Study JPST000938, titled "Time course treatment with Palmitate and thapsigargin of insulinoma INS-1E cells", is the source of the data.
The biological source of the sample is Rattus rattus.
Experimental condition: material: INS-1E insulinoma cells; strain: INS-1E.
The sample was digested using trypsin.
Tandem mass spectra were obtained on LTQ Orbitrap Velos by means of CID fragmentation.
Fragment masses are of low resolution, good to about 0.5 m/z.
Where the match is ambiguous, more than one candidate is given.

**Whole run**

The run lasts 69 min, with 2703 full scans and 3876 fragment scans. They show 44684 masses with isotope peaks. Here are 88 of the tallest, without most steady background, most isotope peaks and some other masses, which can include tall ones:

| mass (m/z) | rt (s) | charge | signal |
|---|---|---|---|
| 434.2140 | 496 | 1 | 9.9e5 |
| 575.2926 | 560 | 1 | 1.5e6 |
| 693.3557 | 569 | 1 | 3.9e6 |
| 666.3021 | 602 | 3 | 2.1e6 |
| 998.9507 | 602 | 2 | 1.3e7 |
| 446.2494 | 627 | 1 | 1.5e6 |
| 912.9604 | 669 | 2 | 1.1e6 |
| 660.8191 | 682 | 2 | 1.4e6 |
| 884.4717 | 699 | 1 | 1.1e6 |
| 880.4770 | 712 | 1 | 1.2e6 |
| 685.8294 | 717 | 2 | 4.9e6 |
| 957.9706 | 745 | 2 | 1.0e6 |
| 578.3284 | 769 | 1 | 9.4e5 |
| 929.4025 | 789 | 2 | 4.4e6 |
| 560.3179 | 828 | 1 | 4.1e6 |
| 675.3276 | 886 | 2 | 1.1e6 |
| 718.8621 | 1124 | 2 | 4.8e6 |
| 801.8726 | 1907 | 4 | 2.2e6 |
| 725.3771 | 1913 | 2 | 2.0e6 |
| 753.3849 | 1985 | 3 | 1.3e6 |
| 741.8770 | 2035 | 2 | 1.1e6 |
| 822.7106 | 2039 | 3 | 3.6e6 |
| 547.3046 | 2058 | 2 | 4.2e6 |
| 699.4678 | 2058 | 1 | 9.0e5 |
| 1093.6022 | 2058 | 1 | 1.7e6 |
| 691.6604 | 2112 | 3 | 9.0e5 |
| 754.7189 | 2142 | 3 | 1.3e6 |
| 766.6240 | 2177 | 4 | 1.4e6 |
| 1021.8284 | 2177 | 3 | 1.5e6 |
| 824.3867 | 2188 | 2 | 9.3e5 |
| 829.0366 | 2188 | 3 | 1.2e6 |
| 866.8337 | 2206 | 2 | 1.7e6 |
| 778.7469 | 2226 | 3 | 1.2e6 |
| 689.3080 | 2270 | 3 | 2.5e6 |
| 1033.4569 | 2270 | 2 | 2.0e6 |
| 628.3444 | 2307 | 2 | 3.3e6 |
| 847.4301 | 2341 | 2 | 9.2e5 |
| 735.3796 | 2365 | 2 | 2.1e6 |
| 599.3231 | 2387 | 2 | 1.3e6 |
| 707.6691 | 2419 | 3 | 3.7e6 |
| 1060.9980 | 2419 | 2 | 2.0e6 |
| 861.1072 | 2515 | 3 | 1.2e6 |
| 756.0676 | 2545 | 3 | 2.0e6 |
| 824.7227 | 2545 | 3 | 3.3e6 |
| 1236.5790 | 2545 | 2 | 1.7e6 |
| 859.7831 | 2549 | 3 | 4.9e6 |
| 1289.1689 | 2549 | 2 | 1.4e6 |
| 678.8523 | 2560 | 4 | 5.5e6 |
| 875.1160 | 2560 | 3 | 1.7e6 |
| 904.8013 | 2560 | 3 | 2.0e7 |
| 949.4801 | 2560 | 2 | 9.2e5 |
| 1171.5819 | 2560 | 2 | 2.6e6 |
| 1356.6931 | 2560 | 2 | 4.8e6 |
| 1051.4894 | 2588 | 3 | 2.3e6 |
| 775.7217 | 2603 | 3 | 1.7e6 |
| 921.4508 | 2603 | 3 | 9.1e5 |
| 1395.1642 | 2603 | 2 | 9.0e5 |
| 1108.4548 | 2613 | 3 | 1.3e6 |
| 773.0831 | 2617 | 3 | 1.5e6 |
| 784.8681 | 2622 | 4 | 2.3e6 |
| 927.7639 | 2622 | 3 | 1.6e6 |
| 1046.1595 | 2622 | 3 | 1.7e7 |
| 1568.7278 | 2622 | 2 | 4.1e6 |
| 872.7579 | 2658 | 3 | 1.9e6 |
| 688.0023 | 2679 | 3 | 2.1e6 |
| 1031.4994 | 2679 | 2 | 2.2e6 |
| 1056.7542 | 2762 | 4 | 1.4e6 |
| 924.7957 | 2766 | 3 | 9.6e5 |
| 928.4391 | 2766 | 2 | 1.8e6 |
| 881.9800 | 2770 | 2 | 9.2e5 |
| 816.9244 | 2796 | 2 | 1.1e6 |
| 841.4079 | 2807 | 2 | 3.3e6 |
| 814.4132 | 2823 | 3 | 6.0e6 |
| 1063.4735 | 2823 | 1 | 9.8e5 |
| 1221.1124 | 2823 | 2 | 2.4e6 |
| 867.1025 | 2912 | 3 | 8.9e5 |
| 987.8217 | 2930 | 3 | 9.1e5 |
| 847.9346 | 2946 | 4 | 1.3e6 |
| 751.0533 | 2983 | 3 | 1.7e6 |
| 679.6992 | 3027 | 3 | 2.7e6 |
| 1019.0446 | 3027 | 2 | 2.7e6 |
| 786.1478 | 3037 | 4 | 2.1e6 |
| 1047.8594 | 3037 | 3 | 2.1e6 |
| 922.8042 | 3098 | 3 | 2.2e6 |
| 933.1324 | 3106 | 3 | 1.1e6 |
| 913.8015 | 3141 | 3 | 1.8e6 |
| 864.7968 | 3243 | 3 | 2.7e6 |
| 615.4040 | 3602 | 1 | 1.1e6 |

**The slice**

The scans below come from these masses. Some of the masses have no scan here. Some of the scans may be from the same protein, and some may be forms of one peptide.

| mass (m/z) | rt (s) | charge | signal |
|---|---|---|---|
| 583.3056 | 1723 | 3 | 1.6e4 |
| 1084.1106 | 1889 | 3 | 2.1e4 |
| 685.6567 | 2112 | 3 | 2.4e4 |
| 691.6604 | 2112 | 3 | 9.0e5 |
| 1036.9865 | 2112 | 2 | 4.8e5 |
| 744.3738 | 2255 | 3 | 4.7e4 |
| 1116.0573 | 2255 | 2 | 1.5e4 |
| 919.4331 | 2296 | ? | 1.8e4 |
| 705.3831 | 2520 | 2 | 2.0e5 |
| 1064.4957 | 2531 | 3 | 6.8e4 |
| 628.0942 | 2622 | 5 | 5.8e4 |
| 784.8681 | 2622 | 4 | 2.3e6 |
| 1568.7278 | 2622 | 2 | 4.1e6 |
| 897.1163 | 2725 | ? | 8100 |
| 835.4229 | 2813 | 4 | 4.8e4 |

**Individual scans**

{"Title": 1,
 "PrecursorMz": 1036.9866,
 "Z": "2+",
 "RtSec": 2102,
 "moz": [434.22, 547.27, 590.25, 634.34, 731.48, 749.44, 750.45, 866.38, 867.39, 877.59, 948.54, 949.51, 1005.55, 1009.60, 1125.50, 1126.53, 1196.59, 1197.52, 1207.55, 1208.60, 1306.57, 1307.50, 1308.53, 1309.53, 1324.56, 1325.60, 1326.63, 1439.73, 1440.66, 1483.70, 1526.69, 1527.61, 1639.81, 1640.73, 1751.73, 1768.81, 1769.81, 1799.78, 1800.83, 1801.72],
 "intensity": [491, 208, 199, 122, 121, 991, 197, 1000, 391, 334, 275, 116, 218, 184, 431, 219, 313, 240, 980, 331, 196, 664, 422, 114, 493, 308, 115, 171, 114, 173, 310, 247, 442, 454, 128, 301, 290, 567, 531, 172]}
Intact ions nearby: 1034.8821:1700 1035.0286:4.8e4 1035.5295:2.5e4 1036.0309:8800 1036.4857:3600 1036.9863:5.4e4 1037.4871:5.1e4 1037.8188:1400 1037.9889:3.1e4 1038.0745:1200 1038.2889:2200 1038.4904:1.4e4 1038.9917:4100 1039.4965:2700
Leading candidate: (+304.21)-ELSDQAGSDFENSDVR
Probability correct: 0.99
Ion assignments:
434.22 → b1
547.27 → b2
590.25 → y5
634.34 → b3
731.48 → b4-H2O
749.44 → b4
750.45 → b4 isotope
866.38 → y7
867.39 → y7 isotope
877.59 → b5
948.54 → b6
949.51 → b6 isotope
1005.55 → b7
1125.50 → y10
1126.53 → y10 isotope
1196.59 → y11
1197.52 → y11 isotope
1207.55 → b9
1208.60 → b9 isotope
1306.57 → y12-H2O
1324.56 → y12
1325.60 → y12 isotope
1439.73 → y13
1440.66 → y13 isotope
1483.70 → b11
1526.69 → y14
1527.61 → y14 isotope
1639.81 → y15
1640.73 → y15 isotope
1799.78 → b14
1800.83 → b14 isotope

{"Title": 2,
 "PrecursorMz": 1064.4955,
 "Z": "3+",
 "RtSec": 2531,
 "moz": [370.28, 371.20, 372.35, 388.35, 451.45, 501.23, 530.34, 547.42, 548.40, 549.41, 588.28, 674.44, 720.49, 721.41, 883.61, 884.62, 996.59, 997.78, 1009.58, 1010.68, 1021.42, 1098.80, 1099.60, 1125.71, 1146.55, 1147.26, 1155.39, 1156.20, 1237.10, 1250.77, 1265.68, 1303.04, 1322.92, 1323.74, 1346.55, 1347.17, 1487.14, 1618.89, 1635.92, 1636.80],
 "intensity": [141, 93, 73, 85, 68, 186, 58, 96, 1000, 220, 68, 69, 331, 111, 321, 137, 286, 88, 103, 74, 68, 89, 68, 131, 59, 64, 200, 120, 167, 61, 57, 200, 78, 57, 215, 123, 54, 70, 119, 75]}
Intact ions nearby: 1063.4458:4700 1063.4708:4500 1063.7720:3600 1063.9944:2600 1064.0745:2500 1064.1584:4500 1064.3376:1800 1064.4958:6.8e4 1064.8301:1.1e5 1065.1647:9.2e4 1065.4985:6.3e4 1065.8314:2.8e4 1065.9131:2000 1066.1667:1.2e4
Leading candidate: (+42.01)-SGSNLSGNDEFDEQLRM(+15.99)QELYGDPK(+304.21)
Probability correct: 0.99
Ion assignments:
370.28 → b4-H2O
388.35 → b4
451.45 → y1
501.23 → b5
530.34 → y2-H2O
548.40 → y2
549.41 → y2 isotope
588.28 → b6
720.49 → y4
721.41 → y4 isotope
883.61 → y5
884.62 → y5 isotope
996.59 → y6
997.78 → y6 isotope
1098.80 → b19++
1125.71 → y7
1155.39 → b20++
1303.04 → y19++
1322.92 → b23++
1346.55 → y20++
1635.92 → b15
1636.80 → b15 isotope

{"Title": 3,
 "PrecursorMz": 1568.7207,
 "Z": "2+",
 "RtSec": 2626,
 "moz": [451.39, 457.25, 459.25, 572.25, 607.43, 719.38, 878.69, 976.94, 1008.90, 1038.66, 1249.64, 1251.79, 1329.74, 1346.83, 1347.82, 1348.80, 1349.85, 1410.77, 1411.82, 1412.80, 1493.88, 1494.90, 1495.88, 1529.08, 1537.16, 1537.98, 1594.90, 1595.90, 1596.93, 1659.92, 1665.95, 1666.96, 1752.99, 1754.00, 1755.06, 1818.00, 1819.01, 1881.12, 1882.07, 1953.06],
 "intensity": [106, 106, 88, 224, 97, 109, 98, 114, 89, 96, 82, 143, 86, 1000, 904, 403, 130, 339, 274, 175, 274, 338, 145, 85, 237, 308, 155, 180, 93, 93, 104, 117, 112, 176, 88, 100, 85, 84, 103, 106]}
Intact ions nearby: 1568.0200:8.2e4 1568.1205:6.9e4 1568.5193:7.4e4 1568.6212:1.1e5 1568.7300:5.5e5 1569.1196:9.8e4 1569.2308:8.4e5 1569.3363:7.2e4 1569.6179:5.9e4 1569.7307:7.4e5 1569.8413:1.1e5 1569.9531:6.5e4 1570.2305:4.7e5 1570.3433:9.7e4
Leading candidate: (+42.01)-ADDLDFETGDAGASATFPM(+15.99)QC(+57.02)SALRK(+304.21)
Probability correct: 0.90
Ion assignments:
451.39 → y1
457.25 → b4
572.25 → b5
607.43 → y2
719.38 → b6
878.69 → y5
1008.90 → y16++
1038.66 → y6
1249.64 → b12
1410.77 → y9
1411.82 → y9 isotope

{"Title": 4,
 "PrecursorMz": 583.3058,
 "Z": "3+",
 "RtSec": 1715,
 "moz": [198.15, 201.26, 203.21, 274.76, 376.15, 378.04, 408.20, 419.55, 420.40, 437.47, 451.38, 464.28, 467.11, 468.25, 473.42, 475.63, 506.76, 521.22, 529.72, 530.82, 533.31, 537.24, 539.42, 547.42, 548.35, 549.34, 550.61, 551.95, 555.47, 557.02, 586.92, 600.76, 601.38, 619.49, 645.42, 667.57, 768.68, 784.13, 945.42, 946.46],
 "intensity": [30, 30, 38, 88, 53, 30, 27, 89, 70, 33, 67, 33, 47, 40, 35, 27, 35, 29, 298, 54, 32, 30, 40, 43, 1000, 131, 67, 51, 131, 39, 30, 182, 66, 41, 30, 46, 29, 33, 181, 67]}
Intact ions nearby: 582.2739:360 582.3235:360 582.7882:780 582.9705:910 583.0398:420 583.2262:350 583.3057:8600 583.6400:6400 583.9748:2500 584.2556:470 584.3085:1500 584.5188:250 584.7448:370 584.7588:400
Leading candidate: (+304.21)-AGSDT(+79.97)ELAAPK(+304.21)
Probability correct: 0.60
Other possibilities: (+304.21)-AGS(+79.97)DTELAAPK(+304.21) (0.25); something else (0.15)
Too few site-determining ions to place the modification firmly.
Ion assignments for the first candidate:
274.76 → y2++
451.38 → y1
464.28 → b6-H2O++
473.42 → b6++
529.72 → b7++
548.35 → y2
549.34 → y2 isotope
551.95 → b9-H3PO4++
600.76 → b9++
619.49 → y3
945.42 → b6
946.46 → b6 isotope

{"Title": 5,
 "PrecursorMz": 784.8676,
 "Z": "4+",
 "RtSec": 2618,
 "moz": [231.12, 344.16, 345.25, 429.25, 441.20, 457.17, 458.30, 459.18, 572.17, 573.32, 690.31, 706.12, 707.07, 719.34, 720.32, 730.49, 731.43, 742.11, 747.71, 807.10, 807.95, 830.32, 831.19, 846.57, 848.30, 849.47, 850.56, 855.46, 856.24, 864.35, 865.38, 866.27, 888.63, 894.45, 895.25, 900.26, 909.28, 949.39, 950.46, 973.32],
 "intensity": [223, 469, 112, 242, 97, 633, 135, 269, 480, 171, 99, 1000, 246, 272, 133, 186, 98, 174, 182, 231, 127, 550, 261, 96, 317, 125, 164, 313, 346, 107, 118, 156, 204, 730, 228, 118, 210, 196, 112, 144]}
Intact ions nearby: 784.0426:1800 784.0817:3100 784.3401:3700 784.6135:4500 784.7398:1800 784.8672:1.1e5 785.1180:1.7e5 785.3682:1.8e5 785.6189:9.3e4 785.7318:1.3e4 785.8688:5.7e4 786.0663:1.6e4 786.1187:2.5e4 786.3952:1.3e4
The same neutral mass as scan 3, at another charge and at about the same time. Shared peaks include scan 3's b4, b5 and b6.
Leading candidate: (+42.01)-ADDLDFETGDAGASATFPM(+15.99)QC(+57.02)SALRK(+304.21)
Probability correct: 0.90
Ion assignments:
344.16 → b3
457.17 → b4
458.30 → b4 isotope
572.17 → b5
573.32 → b5 isotope
706.12 → y9++
719.34 → b6
720.32 → b6 isotope
830.32 → b7-H2O
831.19 → b7-H2O isotope
848.30 → b7
849.47 → b7 isotope
864.35 → b17++
894.45 → y22+++
909.28 → y13++
949.39 → b8
950.46 → b8 isotope
973.32 → y15++

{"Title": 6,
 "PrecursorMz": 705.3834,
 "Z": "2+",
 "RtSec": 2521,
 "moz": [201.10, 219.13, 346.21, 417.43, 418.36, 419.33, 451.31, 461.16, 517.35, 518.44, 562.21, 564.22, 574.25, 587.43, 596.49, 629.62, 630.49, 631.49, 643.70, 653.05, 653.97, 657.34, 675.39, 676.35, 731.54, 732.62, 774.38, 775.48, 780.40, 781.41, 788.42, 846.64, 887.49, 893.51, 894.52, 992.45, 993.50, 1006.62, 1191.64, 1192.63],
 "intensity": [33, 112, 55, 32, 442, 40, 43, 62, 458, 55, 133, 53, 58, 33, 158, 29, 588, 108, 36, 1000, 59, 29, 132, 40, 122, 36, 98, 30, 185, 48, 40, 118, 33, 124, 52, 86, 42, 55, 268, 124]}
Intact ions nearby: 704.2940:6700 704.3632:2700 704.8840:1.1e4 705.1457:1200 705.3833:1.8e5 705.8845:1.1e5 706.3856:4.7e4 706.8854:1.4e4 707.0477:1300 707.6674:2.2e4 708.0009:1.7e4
Leading candidate: (+304.21)-IVITDC(+57.02)GQLS
Probability correct: 0.99
Ion assignments:
201.10 → y2-H2O
219.13 → y2
418.36 → b1
419.33 → b1 isotope
517.35 → b2
518.44 → b2 isotope
564.22 → y5
630.49 → b3
631.49 → b3 isotope
731.54 → b4
732.62 → b4 isotope
780.40 → y7
781.41 → y7 isotope
846.64 → b5
893.51 → y8
894.52 → y8 isotope
992.45 → y9
993.50 → y9 isotope
1006.62 → b6
1191.64 → b8
1192.63 → b8 isotope

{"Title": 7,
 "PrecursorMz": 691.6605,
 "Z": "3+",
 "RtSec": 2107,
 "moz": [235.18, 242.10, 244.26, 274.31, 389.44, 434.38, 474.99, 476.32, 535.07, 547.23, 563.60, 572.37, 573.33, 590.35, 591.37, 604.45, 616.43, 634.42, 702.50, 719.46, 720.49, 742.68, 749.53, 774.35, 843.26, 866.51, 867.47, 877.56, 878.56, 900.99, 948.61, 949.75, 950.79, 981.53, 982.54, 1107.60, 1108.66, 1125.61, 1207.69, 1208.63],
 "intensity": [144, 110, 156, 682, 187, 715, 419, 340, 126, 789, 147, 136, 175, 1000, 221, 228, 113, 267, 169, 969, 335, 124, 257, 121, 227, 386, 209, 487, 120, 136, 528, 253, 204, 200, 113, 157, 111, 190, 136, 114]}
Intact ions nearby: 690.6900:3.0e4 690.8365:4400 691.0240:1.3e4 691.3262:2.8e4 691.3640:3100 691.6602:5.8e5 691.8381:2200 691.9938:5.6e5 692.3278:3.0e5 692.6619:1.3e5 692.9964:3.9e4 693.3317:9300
Same neutral mass as scan 1, at another charge and at about the same time. Recurring here: scan 1's b3, b4, b5, b6, b9, y5, y7 and y10.
Leading candidate: (+304.21)-ELSDQAGSDFENSDVR
Probability correct: 0.99
Ion assignments:
274.31 → y2
389.44 → y3
434.38 → b1
474.99 → b6++
476.32 → y4
535.07 → y9++
547.23 → b8++
563.60 → y10++
572.37 → y5-H2O
573.33 → y5-NH3
590.35 → y5
591.37 → y5 isotope
604.45 → b9++
616.43 → b3-H2O
634.42 → b3
702.50 → y6-NH3
719.46 → y6
742.68 → b11++
749.53 → b4
843.26 → b13++
866.51 → y7
867.47 → y7 isotope
877.56 → b5
878.56 → b5 isotope
948.61 → b6
949.75 → b6 isotope
981.53 → y8
982.54 → y8 isotope
1107.60 → y10-H2O
1108.66 → y10-H2O isotope
1125.61 → y10
1207.69 → b9
1208.63 → b9 isotope

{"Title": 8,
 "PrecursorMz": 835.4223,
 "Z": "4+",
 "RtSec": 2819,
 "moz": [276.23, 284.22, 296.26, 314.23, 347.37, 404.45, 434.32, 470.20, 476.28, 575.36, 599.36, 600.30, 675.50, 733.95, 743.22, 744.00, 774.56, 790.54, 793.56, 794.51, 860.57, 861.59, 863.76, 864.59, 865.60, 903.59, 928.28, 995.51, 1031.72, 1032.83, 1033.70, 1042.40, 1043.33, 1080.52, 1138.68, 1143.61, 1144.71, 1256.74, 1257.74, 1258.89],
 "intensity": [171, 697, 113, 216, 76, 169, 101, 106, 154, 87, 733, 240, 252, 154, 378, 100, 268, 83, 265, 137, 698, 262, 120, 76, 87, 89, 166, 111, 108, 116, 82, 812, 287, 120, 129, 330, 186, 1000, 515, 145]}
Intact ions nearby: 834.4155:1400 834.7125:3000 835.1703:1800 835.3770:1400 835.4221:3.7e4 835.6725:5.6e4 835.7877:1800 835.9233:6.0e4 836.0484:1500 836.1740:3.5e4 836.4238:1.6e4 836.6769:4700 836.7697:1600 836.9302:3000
Leading candidate: (+304.21)-ELQNAPDAIPESGVEPPPLDTAW(+31.99)VEATR
Probability correct: 0.40
Other possibilities: something else (0.60)
Ion assignments:
276.23 → y2
347.37 → y3
434.32 → b1
476.28 → y4
575.36 → y5
675.50 → b3
743.22 → y13++
793.56 → y6
794.51 → y6 isotope
860.57 → b5
861.59 → b5 isotope
863.76 → b14++
928.28 → b15++
1042.40 → y19++
1080.52 → y9
1143.61 → b8
1144.71 → b8 isotope
1256.74 → b9
1257.74 → b9 isotope

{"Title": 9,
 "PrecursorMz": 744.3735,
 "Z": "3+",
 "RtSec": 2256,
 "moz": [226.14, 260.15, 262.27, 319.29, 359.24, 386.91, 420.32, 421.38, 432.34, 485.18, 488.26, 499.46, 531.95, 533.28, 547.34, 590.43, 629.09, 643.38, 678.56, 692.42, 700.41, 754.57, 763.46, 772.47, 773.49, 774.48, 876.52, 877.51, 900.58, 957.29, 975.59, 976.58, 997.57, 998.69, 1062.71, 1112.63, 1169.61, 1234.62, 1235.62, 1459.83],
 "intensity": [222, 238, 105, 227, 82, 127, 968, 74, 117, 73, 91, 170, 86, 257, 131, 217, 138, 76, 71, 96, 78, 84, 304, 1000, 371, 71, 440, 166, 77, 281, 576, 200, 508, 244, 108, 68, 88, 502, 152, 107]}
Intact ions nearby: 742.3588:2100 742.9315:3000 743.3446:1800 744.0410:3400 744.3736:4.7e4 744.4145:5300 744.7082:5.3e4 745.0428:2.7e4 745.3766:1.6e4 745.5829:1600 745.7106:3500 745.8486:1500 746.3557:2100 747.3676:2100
Leading candidate: (+304.21)-EEEALVSGDPQPQDLGSR
Probability correct: 0.99
Ion assignments:
262.27 → y2
319.29 → y3
386.91 → y7++
432.34 → y4
499.46 → y9++
531.95 → b7++
547.34 → y5
629.09 → y12++
678.56 → y13++
692.42 → b3
763.46 → b4
772.47 → y7
773.49 → y7 isotope
876.52 → b5
877.51 → b5 isotope
957.29 → b15++
975.59 → b6
976.58 → b6 isotope
997.57 → y9
998.69 → y9 isotope
1062.71 → b7
1112.63 → y10
1169.61 → y11
1234.62 → b9
1235.62 → b9 isotope
1459.83 → b11

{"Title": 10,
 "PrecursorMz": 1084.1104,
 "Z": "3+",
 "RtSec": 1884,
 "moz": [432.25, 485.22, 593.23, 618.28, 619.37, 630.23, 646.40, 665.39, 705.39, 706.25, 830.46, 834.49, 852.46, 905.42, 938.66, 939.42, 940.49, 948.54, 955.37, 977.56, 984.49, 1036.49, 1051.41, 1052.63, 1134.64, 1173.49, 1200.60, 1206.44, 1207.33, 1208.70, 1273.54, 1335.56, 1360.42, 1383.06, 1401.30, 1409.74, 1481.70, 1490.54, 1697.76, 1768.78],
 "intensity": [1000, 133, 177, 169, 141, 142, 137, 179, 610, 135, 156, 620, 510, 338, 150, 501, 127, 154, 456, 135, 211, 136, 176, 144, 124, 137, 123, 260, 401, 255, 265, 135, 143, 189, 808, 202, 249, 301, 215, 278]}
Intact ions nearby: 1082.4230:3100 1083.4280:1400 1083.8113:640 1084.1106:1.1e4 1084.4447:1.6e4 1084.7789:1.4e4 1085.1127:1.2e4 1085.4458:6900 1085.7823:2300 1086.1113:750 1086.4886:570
Leading candidate: (+304.21)-QC(+57.02)VC(+57.02)SPGGSEDSEAM(+15.99)EEGDAESSVC(+57.02)PR
Probability correct: 0.99
Ion assignments:
432.25 → y3
593.23 → b2
618.28 → y5
705.39 → y6
706.25 → y6 isotope
834.49 → y7
852.46 → b4
905.42 → y8
939.42 → b5
940.49 → b5 isotope
1036.49 → b6
1173.49 → b19++
1206.44 → y11
1273.54 → b21++
1335.56 → y12
1360.42 → b23++
1401.30 → b24-H2O++
1409.74 → y26++
1481.70 → b11
1490.54 → b25++
1697.76 → b13
1768.78 → b14

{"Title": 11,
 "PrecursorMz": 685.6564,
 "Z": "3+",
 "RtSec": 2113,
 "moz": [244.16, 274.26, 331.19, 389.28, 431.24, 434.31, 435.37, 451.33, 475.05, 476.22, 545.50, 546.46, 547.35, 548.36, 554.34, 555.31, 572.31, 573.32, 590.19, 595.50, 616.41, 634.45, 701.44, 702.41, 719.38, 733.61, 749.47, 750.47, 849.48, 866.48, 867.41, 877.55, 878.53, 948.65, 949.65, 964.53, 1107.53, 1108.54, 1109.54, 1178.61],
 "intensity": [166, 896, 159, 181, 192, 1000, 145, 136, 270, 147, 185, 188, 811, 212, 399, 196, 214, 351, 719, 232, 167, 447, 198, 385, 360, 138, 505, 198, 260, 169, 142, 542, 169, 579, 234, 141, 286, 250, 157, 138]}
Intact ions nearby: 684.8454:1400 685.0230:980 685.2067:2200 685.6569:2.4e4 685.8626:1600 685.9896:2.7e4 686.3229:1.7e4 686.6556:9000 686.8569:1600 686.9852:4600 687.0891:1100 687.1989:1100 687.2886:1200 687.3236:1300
Leading candidate: (+304.21)-ELSDQAGSD(-18.01)FENSDVR
Probability correct: 0.45
Other possibilities: (+304.21)-ELSDQAGS(-18.01)DFENSDVR (0.40)
Too few site-determining ions to place the modification firmly.
Ion assignments for the first candidate:
274.26 → y2
389.28 → y3
434.31 → b1
435.37 → b1 isotope
475.05 → b6++
545.50 → y10-H2O++
547.35 → b2
548.36 → b2 isotope
554.34 → y10++
572.31 → y5-H2O
573.32 → y5-NH3
590.19 → y11++ or y5
595.50 → b9++
616.41 → b3-H2O
634.45 → b3
701.44 → y6-H2O
702.41 → y6-NH3 or y13-H2O++
719.38 → y6
733.61 → b11++
749.47 → b4
750.47 → b4 isotope
849.48 → a5 or y7-NH3
866.48 → y7
877.55 → b5
878.53 → b5 isotope
948.65 → b6
949.65 → b6 isotope
1107.53 → y10
1108.54 → y10 isotope
1178.61 → y11

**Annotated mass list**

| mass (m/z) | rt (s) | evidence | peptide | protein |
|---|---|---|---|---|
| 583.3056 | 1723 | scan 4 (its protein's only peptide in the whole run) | (+304.21)-AGSDT(+79.97)ELAAPK(+304.21) (site uncertain) | Fasn (rests on one peptide) |
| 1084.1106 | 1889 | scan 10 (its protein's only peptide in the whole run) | (+304.21)-QC(+57.02)VC(+57.02)SPGGSEDSEAM(+15.99)EEGDAESSVC(+57.02)PR | Fbxo38 (rests on one peptide) |
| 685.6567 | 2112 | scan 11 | (+304.21)-ELSDQAGSD(-18.01)FENSDVR (site uncertain) | Hspa12a |
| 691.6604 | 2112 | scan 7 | (+304.21)-ELSDQAGSDFENSDVR | Hspa12a |
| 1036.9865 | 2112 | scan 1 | (+304.21)-ELSDQAGSDFENSDVR | Hspa12a |
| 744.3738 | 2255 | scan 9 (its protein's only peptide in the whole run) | (+304.21)-EEEALVSGDPQPQDLGSR | Cbx4 (rests on one peptide) |
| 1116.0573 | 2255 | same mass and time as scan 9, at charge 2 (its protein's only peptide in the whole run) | (+304.21)-EEEALVSGDPQPQDLGSR | Cbx4 (rests on one peptide) |
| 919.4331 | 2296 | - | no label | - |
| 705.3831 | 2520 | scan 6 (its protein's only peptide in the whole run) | (+304.21)-IVITDC(+57.02)GQLS | Ppif (rests on one peptide) |
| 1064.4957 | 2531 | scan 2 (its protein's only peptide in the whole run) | (+42.01)-SGSNLSGNDEFDEQLRM(+15.99)QELYGDPK(+304.21) | Htatsf1 (rests on one peptide) |
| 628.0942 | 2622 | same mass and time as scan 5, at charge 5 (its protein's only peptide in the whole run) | (+42.01)-ADDLDFETGDAGASATFPM(+15.99)QC(+57.02)SALRK(+304.21) | Eif5a (rests on one peptide) |
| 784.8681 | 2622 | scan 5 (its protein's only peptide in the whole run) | (+42.01)-ADDLDFETGDAGASATFPM(+15.99)QC(+57.02)SALRK(+304.21) | Eif5a (rests on one peptide) |
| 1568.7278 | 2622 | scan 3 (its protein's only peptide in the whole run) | (+42.01)-ADDLDFETGDAGASATFPM(+15.99)QC(+57.02)SALRK(+304.21) | Eif5a (rests on one peptide) |
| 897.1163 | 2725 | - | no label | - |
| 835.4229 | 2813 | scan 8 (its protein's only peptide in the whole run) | (+304.21)-ELQNAPDAIPESGVEPPPLDTAW(+31.99)VEATR (only a guess) | Gps1, if the peptide is right (rests on one peptide) |